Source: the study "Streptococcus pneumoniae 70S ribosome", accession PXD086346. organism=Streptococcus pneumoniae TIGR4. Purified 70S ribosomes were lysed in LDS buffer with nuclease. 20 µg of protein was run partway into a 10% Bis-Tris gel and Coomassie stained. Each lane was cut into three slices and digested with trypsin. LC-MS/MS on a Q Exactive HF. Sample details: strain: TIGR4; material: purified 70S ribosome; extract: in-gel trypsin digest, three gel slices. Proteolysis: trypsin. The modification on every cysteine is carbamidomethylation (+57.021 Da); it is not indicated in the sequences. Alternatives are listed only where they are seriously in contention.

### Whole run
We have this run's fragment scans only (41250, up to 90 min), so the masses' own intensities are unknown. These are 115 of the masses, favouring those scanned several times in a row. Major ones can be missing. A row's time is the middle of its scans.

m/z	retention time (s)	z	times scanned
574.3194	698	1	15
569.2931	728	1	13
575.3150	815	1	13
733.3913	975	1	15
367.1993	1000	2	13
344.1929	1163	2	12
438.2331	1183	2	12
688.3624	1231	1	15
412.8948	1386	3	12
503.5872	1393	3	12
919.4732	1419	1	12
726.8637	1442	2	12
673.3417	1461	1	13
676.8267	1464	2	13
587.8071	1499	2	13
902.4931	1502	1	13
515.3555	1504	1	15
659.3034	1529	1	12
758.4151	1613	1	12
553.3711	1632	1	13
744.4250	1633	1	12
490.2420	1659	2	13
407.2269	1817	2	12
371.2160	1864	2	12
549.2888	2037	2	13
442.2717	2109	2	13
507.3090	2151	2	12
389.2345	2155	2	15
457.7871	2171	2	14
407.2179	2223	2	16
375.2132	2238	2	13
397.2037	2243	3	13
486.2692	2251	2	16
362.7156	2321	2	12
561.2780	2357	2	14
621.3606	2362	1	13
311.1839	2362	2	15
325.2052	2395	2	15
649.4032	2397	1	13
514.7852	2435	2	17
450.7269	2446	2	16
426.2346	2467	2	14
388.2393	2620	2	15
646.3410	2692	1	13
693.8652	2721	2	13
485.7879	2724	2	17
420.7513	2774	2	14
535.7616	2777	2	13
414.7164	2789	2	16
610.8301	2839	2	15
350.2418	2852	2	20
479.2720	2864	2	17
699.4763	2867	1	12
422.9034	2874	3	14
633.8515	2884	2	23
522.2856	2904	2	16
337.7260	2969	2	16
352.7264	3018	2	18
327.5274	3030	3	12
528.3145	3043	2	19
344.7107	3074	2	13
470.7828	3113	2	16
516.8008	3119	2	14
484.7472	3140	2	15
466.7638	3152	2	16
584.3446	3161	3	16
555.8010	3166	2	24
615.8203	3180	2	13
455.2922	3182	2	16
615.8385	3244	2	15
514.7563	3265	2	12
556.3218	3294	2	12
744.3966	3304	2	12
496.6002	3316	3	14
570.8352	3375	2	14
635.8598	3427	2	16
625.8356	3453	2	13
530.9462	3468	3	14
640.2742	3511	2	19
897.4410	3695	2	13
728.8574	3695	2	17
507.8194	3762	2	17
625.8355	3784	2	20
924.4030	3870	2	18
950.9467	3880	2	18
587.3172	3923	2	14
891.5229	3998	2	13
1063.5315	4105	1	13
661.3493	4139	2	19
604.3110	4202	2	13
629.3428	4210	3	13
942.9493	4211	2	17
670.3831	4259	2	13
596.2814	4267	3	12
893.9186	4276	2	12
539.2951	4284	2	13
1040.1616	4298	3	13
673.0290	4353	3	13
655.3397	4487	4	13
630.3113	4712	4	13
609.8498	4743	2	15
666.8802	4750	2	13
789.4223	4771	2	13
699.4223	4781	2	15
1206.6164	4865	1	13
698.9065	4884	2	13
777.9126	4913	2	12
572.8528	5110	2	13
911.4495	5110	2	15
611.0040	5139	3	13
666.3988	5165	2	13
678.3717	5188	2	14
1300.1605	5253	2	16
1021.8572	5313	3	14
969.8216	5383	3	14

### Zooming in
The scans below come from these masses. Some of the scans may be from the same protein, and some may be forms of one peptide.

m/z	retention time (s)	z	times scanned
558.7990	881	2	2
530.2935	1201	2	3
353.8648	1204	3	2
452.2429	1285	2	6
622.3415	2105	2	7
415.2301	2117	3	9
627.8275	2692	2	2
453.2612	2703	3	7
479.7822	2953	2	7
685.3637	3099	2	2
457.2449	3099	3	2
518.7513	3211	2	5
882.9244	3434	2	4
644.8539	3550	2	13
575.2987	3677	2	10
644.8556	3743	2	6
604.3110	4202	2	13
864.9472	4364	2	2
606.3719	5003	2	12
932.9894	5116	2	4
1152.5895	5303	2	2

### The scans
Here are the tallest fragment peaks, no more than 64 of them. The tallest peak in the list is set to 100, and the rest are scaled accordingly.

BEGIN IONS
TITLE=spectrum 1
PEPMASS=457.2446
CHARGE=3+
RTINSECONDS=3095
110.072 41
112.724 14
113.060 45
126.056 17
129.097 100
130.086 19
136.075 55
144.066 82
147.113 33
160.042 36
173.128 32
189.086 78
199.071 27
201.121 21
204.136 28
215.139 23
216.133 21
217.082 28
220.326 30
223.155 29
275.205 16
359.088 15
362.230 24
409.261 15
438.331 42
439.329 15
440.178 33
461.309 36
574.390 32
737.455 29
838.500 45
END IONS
Candidates, best first:
  DTDTVTYLVSKK 0.99
From: Small ribosomal subunit protein bS1 (rpsA, Q8CWR9)
Labelled peaks: 147.113 is y1 | 275.205 is y2 | 461.309 is y4 | 574.390 is y5 | 737.455 is y6 | 838.500 is y7 | 217.082 is b2 | 130.086 is y1-NH3 | 199.071 is b2-H2O | 189.086 is a2 | 136.075 is imm(Y)

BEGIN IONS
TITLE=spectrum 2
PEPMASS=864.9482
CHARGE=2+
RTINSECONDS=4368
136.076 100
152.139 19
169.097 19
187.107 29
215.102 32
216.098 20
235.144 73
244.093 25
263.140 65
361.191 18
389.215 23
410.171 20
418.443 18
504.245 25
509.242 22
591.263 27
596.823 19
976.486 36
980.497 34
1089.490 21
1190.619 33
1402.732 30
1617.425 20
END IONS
Candidates, best first:
  VYYTILSNLASDNQK 0.90
From: Ribosome-binding factor A (rbfA, Q97S56)
Labelled peaks: 389.215 is y3 | 504.245 is y4 | 591.263 is y5 | 976.486 is y9 | 263.140 is b2 | 509.242 is b4-H2O | 235.144 is a2 | 136.076 is imm(Y)

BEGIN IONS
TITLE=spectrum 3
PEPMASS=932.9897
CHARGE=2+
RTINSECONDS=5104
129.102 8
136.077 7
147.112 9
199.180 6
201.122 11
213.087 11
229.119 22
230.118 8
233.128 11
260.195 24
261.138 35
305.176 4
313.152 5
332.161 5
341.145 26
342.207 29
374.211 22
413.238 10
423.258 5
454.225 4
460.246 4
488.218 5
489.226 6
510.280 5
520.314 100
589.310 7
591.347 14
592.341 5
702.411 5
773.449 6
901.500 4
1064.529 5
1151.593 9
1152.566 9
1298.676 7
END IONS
Candidates, best first:
  ILPDQFSYQAIEDVVK 0.90
From: Protein DltD (dltD, A0A0H2US53)
Labelled peaks: 147.112 is y1 | 589.310 is y5 | 702.411 is y6 | 773.449 is y7 | 901.500 is y8 | 1151.593 is y10 | 1298.676 is y11 | 129.102 is y1-H2O | 199.180 is a2 | 136.077 is imm(Y)

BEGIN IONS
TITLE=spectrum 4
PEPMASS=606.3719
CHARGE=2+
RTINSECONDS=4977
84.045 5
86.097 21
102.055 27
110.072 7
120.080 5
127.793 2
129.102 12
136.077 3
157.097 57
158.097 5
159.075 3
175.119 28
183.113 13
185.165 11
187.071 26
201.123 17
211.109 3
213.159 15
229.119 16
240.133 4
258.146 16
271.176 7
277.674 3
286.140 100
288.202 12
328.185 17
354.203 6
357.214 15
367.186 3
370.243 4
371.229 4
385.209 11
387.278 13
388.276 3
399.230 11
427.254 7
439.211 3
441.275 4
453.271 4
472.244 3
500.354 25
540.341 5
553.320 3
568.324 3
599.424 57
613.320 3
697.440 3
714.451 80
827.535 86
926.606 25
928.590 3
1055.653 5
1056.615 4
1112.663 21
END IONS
Candidates, best first:
  VGEVLDVLVLR 0.99
From: Small ribosomal subunit protein bS1 (rpsA, Q8CWR9)
Labelled peaks: 175.119 is y1 | 288.202 is y2 | 500.354 is y4 | 599.424 is y5 | 714.451 is y6 | 827.535 is y7 | 926.606 is y8 | 1055.653 is y9 | 1112.663 is y10 | 157.097 is b2 | 286.140 is b3 | 385.209 is b4 | 613.320 is b6 | 271.176 is y2-NH3 | 370.243 is y3-NH3 | 129.102 is a2 | 258.146 is a3 | 357.214 is a4 | 159.075 is int GE-CO | 185.165 is int VL-CO | 187.071 is int GE | 201.123 is int EV-CO | 211.109 is int EV-H2O | 213.159 is int VL | 229.119 is int EV | 328.185 is int VLD | 427.254 is int VLDV | 84.045 is imm(E-H2O) | 86.097 is imm(L/I) | 102.055 is imm(E)

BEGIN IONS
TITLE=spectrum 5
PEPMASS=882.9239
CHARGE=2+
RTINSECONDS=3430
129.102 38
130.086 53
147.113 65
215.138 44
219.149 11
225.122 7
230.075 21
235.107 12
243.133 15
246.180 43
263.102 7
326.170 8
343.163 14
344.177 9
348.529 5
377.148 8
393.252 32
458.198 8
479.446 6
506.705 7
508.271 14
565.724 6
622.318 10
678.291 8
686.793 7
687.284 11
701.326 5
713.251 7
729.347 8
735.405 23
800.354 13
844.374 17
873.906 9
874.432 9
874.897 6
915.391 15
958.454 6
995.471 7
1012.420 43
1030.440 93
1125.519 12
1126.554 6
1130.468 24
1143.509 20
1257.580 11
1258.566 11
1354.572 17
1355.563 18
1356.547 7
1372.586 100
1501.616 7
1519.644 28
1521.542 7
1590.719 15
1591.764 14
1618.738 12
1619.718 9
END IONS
Candidates, best first:
  ELTNDRDADINDFVK 0.99
From: Small ribosomal subunit protein bS1 (rpsA, Q8CWR9)
Labelled peaks: 147.113 is y1 | 246.180 is y2 | 393.252 is y3 | 508.271 is y4 | 622.318 is y5 | 735.405 is y6 | 243.133 is b2 | 344.177 is b3 | 729.347 is b6 | 844.374 is b7 | 1030.440 is b9 | 1143.509 is b10 | 1257.580 is b11 | 1372.586 is b12 | 686.793 is b12++ | 1519.644 is b13 | 1618.738 is b14 | 129.102 is y1-H2O | 130.086 is y1-NH3 | 225.122 is b2-H2O | 326.170 is b3-H2O | 1012.420 is b9-H2O | 1125.519 is b10-H2O | 1354.572 is b12-H2O | 1355.563 is b12-NH3 | 678.291 is b12-NH3++ | 215.138 is a2 | 873.906 is precursor-H2O++ | 230.075 is int ND | 235.107 is int DF-CO | 263.102 is int DF | 458.198 is int DRDA

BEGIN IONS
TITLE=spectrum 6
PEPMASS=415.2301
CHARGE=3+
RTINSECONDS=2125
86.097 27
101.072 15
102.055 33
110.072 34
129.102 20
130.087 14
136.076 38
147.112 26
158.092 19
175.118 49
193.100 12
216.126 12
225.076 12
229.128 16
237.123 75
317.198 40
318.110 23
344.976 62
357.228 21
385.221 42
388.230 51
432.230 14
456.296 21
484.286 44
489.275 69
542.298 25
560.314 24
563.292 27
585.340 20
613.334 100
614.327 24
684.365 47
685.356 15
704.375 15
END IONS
Candidates, best first:
  REVVEAATAAAR 0.99
From: Small ribosomal subunit protein bS1 (rpsA, Q8CWR9)
Labelled peaks: 175.118 is y1 | 388.230 is y4 | 489.275 is y5 | 560.314 is y6 | 385.221 is b3 | 484.286 is b4 | 613.334 is b5 | 684.365 is b6 | 158.092 is y1-NH3 | 229.128 is y2-NH3 | 542.298 is y6-H2O | 614.327 is y7-NH3 | 357.228 is a3 | 102.055 is imm(E)

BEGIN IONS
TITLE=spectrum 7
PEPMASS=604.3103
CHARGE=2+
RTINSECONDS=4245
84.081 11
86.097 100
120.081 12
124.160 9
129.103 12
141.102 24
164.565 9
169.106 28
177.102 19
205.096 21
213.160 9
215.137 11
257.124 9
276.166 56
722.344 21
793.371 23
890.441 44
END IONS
Candidates, best first:
  GFIPASMLDTR 0.90
From: Small ribosomal subunit protein bS1 (rpsA, Q8CWR9)
Labelled peaks: 276.166 is y2 | 722.344 is y6 | 890.441 is y8 | 205.096 is b2 | 177.102 is a2 | 86.097 is imm(L/I) | 120.081 is imm(F)

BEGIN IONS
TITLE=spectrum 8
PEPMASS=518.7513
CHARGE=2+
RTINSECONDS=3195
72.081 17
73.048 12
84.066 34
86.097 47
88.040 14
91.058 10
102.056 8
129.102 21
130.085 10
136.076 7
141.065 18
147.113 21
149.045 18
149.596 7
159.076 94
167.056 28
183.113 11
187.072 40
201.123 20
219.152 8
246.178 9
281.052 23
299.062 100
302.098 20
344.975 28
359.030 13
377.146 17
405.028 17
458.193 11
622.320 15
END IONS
Compared with scan 5, the neutral mass is about 728.35 Da lighter. The peaks in common include scan 5's y1, y2 and y5. Shifted by that mass: that scan's b9 to 302.098 (b3 here).
Candidates, best first:
  DADINDFVK 0.99
From: Small ribosomal subunit protein bS1 (rpsA, Q8CWR9)
Labelled peaks: 147.113 is y1 | 246.178 is y2 | 622.320 is y5 | 187.072 is b2 | 302.098 is b3 | 129.102 is y1-H2O | 130.085 is y1-NH3 | 88.040 is a1 | 159.076 is a2 | 377.146 is int NDF | 72.081 is imm(V) | 86.097 is imm(L/I)

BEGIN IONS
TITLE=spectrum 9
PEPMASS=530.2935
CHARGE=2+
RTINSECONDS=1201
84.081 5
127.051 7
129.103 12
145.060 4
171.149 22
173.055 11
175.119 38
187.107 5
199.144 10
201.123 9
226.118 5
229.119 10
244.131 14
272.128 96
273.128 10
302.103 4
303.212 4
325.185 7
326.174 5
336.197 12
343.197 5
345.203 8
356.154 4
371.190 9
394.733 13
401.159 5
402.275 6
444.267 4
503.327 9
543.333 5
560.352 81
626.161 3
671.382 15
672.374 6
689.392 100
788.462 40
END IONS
Candidates, best first:
  GDVVEGTVKR 0.99
From: Small ribosomal subunit protein bS1 (rpsA, Q8CWR9)
Labelled peaks: 175.119 is y1 | 303.212 is y2 | 402.275 is y3 | 503.327 is y4 | 560.352 is y5 | 689.392 is y6 | 345.203 is y6++ | 788.462 is y7 | 394.733 is y7++ | 444.267 is y8++ | 173.055 is b2 | 272.128 is b3 | 371.190 is b4 | 543.333 is y5-NH3 | 671.382 is y6-H2O | 672.374 is y6-NH3 | 336.197 is y6-H2O++ | 145.060 is a2 | 244.131 is a3 | 343.197 is a4 | 171.149 is int VV-CO | 199.144 is int VV | 201.123 is int TV | 229.119 is int VE | 84.081 is imm(K-NH3)

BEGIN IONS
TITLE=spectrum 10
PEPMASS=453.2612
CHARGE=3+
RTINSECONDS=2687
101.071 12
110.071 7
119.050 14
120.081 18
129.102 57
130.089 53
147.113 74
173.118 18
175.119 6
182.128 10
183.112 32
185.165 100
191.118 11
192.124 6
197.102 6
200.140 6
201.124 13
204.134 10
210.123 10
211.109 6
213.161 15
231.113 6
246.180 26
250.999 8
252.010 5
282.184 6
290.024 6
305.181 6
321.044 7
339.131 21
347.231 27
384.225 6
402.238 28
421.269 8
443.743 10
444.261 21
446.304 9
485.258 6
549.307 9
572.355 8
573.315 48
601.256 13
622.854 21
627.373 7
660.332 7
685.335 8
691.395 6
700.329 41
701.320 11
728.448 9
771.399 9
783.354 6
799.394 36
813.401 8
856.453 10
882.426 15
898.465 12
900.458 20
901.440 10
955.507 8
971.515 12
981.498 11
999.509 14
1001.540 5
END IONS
Candidates, best first:
  LVGREEEVVTVK 0.99
From: Small ribosomal subunit protein bS1 (rpsA, Q8CWR9)
Labelled peaks: 147.113 is y1 | 246.180 is y2 | 347.231 is y3 | 446.304 is y4 | 402.238 is y7++ | 573.315 is y10++ | 622.854 is y11++ | 213.161 is b2 | 813.401 is b7 | 129.102 is y1-H2O | 130.089 is y1-NH3 | 185.165 is a2

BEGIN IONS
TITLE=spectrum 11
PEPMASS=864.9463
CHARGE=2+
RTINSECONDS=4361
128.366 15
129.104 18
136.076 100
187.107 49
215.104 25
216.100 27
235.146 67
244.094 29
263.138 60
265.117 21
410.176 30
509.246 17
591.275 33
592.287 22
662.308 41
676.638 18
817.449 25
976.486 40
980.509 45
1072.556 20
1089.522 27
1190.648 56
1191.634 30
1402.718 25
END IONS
Same precursor as scan 2 and at about the same time. Shared peaks include that scan's b2, y5 and y9.
Candidates, best first:
  VYYTILSNLASDNQK 0.90
From: Ribosome-binding factor A (rbfA, Q97S56)
Labelled peaks: 591.275 is y5 | 662.308 is y6 | 976.486 is y9 | 263.138 is b2 | 129.104 is y1-H2O | 509.246 is b4-H2O | 235.146 is a2 | 265.117 is int YT | 136.076 is imm(Y)

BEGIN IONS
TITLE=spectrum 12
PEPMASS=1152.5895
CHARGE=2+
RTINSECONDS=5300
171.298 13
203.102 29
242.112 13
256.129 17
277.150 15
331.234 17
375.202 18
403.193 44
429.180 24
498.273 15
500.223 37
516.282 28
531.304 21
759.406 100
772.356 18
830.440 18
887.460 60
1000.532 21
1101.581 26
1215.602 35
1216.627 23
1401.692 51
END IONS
Candidates, best first:
  TTGQPTGFIWNTIGAPMAEAIK 0.90
From: Membrane protein insertase YidC 1 (yidC1, Q97NP5)
Labelled peaks: 331.234 is y3 | 531.304 is y5 | 759.406 is y7 | 830.440 is y8 | 887.460 is y9 | 1000.532 is y10 | 1101.581 is y11 | 1401.692 is y13 | 203.102 is b2 | 242.112 is b3-H2O | 772.356 is b8-H2O | 256.129 is int PTG | 403.193 is int PTGF | 429.180 is int PMAE | 516.282 is int PTGFI

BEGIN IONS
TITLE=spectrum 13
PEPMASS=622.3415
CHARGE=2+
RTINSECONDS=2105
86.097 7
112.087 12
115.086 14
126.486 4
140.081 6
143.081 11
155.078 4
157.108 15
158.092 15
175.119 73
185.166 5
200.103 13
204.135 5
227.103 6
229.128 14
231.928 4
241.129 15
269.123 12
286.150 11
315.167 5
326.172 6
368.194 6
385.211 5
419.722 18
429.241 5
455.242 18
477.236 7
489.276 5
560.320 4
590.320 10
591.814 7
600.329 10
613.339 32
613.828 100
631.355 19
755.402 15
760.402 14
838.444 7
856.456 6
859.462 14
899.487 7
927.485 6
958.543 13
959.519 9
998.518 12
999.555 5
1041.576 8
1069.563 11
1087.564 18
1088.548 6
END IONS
The same neutral mass as scan 6, in a different charge state and at about the same time. Recurring here: scan 6's b5, y1, y5 and y6.
Candidates, best first:
  REVVEAATAAAR 0.99
From: Small ribosomal subunit protein bS1 (rpsA, Q8CWR9)
Labelled peaks: 175.119 is y1 | 489.276 is y5 | 560.320 is y6 | 631.355 is y7 | 760.402 is y8 | 859.462 is y9 | 958.543 is y10 | 1087.564 is y11 | 286.150 is b2 | 613.339 is b5 | 755.402 is b7 | 856.456 is b8 | 927.485 is b9 | 998.518 is b10 | 1069.563 is b11 | 157.108 is y1-H2O | 158.092 is y1-NH3 | 229.128 is y2-NH3 | 269.123 is b2-NH3 | 368.194 is b3-NH3 | 838.444 is b8-H2O | 419.722 is b8-H2O++ | 455.242 is b9-H2O++ | 1041.576 is a11 | 613.828 is precursor-NH3++ | 115.086 is int AA-CO | 143.081 is int AA | 315.167 is int AATA | 112.087 is imm(R-NH3)

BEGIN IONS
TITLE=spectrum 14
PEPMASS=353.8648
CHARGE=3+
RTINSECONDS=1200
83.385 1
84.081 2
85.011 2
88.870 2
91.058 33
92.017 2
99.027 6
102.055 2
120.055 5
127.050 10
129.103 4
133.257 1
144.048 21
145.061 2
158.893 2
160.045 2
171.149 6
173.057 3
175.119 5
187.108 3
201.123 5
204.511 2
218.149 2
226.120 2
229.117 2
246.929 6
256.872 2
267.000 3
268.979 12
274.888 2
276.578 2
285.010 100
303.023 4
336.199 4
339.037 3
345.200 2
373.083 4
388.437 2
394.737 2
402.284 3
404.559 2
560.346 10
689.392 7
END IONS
The same neutral mass as scan 9, at another charge and at about the same time. Recurring here: that scan's b2, y1, y3, y5, y6, y6++ and y7++.
Candidates, best first:
  GDVVEGTVKR 0.90
From: Small ribosomal subunit protein bS1 (rpsA, Q8CWR9)
Labelled peaks: 175.119 is y1 | 402.284 is y3 | 560.346 is y5 | 689.392 is y6 | 345.200 is y6++ | 394.737 is y7++ | 173.057 is b2 | 336.199 is y6-H2O++ | 145.061 is a2 | 84.081 is imm(K-NH3) | 102.055 is imm(E)

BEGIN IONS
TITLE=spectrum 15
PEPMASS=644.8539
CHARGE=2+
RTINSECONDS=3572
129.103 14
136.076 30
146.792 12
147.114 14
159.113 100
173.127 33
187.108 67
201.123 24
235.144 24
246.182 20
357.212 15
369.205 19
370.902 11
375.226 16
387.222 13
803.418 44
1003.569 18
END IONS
Candidates, best first:
  SVVTVGEEIEVK 0.99
From: Small ribosomal subunit protein bS1 (rpsA, Q8CWR9)
Labelled peaks: 147.114 is y1 | 246.182 is y2 | 375.226 is y3 | 803.418 is y7 | 187.108 is b2 | 387.222 is b4 | 129.103 is y1-H2O | 357.212 is y3-H2O | 159.113 is a2 | 173.127 is int VT-CO | 201.123 is int VT

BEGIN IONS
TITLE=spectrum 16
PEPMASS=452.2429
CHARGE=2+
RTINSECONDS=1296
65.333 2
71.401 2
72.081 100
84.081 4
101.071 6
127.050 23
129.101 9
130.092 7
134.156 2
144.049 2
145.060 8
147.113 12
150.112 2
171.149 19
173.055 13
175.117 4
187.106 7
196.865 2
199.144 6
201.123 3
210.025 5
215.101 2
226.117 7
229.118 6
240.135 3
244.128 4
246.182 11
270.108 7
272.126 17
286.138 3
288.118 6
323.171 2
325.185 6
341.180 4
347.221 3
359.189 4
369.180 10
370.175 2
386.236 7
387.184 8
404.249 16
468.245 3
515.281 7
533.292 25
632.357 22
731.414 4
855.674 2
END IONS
Compared with scan 9, the neutral mass is about 156.10 Da lighter. Recurring here: that scan's b2 and b3. Shifted by that mass: that scan's y2 to 147.113 (y1 here), y5 to 404.249 (y4 here), y6 to 533.292 (y5 here), y7 to 632.357 (y6 here).
Candidates, best first:
  GDVVEGTVK 0.99
From: Small ribosomal subunit protein bS1 (rpsA, Q8CWR9)
Labelled peaks: 147.113 is y1 | 246.182 is y2 | 404.249 is y4 | 533.292 is y5 | 632.357 is y6 | 173.055 is b2 | 272.126 is b3 | 129.101 is y1-H2O | 386.236 is y4-H2O | 515.281 is y5-H2O | 145.060 is a2 | 244.128 is a3 | 171.149 is int VV-CO | 187.106 is int DV-CO | 199.144 is int VV | 201.123 is int TV | 215.101 is int DV | 229.118 is int VE | 270.108 is int EGT-H2O | 286.138 is int VEG | 288.118 is int EGT | 72.081 is imm(V) | 84.081 is imm(K-NH3)

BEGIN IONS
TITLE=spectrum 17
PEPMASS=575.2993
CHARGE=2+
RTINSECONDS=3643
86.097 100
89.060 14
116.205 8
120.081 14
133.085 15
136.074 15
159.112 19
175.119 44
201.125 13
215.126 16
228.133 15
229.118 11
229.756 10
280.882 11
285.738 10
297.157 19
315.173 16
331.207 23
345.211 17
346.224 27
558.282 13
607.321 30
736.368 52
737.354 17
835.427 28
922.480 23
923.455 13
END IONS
Candidates, best first:
  GGLSVEFEGVR 0.99
From: Small ribosomal subunit protein bS1 (rpsA, Q8CWR9)
Labelled peaks: 175.119 is y1 | 331.207 is y3 | 607.321 is y5 | 736.368 is y6 | 835.427 is y7 | 922.480 is y8 | 228.133 is b3 | 297.157 is b4-H2O | 201.125 is int LS | 229.118 is int VE | 86.097 is imm(L/I) | 120.081 is imm(F)

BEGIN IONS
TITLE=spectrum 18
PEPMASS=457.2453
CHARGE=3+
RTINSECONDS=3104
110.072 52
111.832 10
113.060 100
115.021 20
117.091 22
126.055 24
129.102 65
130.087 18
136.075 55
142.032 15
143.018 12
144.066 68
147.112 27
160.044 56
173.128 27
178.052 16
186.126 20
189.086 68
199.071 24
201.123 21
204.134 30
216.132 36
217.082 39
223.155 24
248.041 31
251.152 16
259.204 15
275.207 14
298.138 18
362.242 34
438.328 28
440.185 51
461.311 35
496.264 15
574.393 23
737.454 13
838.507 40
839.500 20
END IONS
Same precursor as scan 1 and at about the same time. The peaks in common include scan 1's b2, y1, y2, y4, y5, y6 and y7.
Candidates, best first:
  DTDTVTYLVSKK 0.99
From: Small ribosomal subunit protein bS1 (rpsA, Q8CWR9)
Labelled peaks: 147.112 is y1 | 275.207 is y2 | 362.242 is y3 | 461.311 is y4 | 574.393 is y5 | 737.454 is y6 | 838.507 is y7 | 217.082 is b2 | 129.102 is y1-H2O | 130.087 is y1-NH3 | 199.071 is b2-H2O | 189.086 is a2 | 136.075 is imm(Y)

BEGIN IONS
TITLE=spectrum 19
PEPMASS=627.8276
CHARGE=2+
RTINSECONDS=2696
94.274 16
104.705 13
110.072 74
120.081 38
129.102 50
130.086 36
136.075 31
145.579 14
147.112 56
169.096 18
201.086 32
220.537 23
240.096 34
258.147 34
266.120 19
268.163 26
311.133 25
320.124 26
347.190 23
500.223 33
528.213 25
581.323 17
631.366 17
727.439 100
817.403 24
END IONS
Candidates, best first:
  FDGAHPAVLAEK 0.90
From: Protein DltD (dltD, A0A0H2US53)
Labelled peaks: 147.112 is y1 | 347.190 is y3 | 727.439 is y7 | 320.124 is b3 | 528.213 is b5 | 129.102 is y1-H2O | 130.086 is y1-NH3 | 258.147 is y2-H2O | 500.223 is a5 | 169.096 is int PA | 201.086 is int AE | 268.163 is int PAV | 581.323 is int PAVLAE | 110.072 is imm(H) | 120.081 is imm(F)

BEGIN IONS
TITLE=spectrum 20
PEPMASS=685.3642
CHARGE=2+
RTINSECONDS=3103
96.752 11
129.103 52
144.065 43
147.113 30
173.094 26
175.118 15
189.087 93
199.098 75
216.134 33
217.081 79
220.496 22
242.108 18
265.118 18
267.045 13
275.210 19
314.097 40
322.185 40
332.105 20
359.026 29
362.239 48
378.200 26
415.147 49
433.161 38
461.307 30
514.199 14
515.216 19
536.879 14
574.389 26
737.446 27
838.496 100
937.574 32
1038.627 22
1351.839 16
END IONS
Same neutral mass as scan 18, in a different charge state and at about the same time. Recurring here: scan 18's b2, y1, y2, y3, y4, y5, y6 and y7.
Candidates, best first:
  DTDTVTYLVSKK 0.99
From: Small ribosomal subunit protein bS1 (rpsA, Q8CWR9)
Labelled peaks: 147.113 is y1 | 275.210 is y2 | 362.239 is y3 | 461.307 is y4 | 574.389 is y5 | 737.446 is y6 | 838.496 is y7 | 937.574 is y8 | 1038.627 is y9 | 217.081 is b2 | 332.105 is b3 | 433.161 is b4 | 129.103 is y1-H2O | 314.097 is b3-H2O | 415.147 is b4-H2O | 189.087 is a2 | 216.134 is int SK | 265.118 is int TY | 378.200 is int TYL

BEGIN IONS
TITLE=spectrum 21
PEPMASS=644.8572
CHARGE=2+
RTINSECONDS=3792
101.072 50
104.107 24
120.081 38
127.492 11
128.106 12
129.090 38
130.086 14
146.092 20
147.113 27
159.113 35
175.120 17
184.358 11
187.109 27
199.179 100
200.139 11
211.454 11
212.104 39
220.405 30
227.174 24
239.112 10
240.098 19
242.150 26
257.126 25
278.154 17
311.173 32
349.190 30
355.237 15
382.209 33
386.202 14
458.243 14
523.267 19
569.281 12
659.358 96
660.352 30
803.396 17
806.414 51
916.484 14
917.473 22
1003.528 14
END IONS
Candidates, best first:
  LLQQFPNVAMK 0.99
From: Protein DltD (dltD, A0A0H2US53)
Labelled peaks: 147.113 is y1 | 278.154 is y2 | 349.190 is y3 | 659.358 is y6 | 806.414 is y7 | 227.174 is b2 | 355.237 is b3 | 130.086 is y1-NH3 | 917.473 is y8-NH3 | 523.267 is y9-NH3++ | 199.179 is a2 | 212.104 is int PN | 242.150 is int LQ | 257.126 is int QQ | 311.173 is int PNV | 382.209 is int PNVA | 458.243 is int FPNV | 101.072 is imm(Q) | 120.081 is imm(F)

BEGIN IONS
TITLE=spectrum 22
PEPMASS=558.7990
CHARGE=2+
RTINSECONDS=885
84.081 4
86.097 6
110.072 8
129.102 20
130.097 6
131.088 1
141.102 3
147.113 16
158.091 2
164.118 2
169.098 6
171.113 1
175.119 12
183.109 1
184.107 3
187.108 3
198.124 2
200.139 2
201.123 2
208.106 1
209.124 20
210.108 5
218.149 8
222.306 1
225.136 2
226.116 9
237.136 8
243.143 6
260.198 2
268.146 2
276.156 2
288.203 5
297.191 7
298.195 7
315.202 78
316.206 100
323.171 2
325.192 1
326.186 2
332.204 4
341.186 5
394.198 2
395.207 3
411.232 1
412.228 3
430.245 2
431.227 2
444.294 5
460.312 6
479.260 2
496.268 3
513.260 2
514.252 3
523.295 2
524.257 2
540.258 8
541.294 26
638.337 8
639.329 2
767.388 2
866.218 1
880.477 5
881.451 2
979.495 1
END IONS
Candidates, best first:
  HVLEPHQTR 0.99
From: Membrane protein insertase YidC 1 (yidC1, Q97NP5)
Labelled peaks: 175.119 is y1 | 541.294 is y4 | 638.337 is y5 | 767.388 is y6 | 880.477 is y7 | 237.136 is b2 | 479.260 is b4 | 158.091 is y1-NH3 | 524.257 is y4-NH3 | 332.204 is b3-H2O | 86.097 is imm(L/I) | 110.072 is imm(H)

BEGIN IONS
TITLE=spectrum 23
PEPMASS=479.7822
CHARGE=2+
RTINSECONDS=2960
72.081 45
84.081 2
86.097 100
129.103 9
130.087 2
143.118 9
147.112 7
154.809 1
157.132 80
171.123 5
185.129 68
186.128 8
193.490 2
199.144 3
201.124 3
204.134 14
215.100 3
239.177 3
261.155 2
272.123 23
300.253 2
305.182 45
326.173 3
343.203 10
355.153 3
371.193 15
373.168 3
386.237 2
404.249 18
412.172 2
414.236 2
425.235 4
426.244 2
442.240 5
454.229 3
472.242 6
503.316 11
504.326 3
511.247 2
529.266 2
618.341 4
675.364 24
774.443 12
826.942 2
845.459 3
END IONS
Candidates, best first:
  LAVGDVVTGK 0.99
From: Small ribosomal subunit protein bS1 (rpsA, Q8CWR9)
Labelled peaks: 147.112 is y1 | 204.134 is y2 | 305.182 is y3 | 404.249 is y4 | 503.316 is y5 | 618.341 is y6 | 675.364 is y7 | 774.443 is y8 | 845.459 is y9 | 185.129 is b2 | 129.103 is y1-H2O | 130.087 is y1-NH3 | 386.237 is y4-H2O | 414.236 is y9-H2O++ | 157.132 is a2 | 199.144 is int VV | 201.124 is int VT | 215.100 is int DV | 272.123 is int VGD | 371.193 is int VGDV | 72.081 is imm(V) | 84.081 is imm(K-NH3) | 86.097 is imm(L/I)

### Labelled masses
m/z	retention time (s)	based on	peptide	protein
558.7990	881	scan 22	HVLEPHQTR	yidC1
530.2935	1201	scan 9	GDVVEGTVKR	rpsA
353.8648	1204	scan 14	GDVVEGTVKR	rpsA
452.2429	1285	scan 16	GDVVEGTVK	rpsA
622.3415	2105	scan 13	REVVEAATAAAR	rpsA
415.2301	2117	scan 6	REVVEAATAAAR	rpsA
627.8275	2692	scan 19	FDGAHPAVLAEK	dltD
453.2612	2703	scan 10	LVGREEEVVTVK	rpsA
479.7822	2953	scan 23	LAVGDVVTGK	rpsA
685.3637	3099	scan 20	DTDTVTYLVSKK	rpsA
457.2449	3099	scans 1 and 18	DTDTVTYLVSKK	rpsA
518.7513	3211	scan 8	DADINDFVK	rpsA
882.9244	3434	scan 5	ELTNDRDADINDFVK	rpsA
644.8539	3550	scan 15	SVVTVGEEIEVK	rpsA
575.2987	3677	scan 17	GGLSVEFEGVR	rpsA
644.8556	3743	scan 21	LLQQFPNVAMK	dltD
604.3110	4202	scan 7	GFIPASMLDTR	rpsA
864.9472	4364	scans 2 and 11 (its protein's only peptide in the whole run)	VYYTILSNLASDNQK	rbfA (rests on one peptide)
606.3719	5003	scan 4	VGEVLDVLVLR	rpsA
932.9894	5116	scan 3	ILPDQFSYQAIEDVVK	dltD
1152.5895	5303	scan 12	TTGQPTGFIWNTIGAPMAEAIK	yidC1

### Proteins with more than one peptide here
- Scans 1, 4, 5, 6, 7, 8, 9, 10, 13, 14, 15, 16, 17, 18, 20 and 23: 12 peptides of Small ribosomal subunit protein bS1 (rpsA, Q8CWR9). These scans cover residues 49-74, 80-91, 102-113, 120-141, 173-184, 191-200, 235-246 and 279-288 of its 400 residues.
- Scans 3, 19 and 21: 3 peptides of Protein DltD (dltD, A0A0H2US53). These scans cover residues 72-83, 167-177 and 232-247 of its 416 residues.
- Scans 12 and 22: 2 peptides of Membrane protein insertase YidC 1 (yidC1, Q97NP5). These scans cover residues 29-50 and 98-106 of its 308 residues.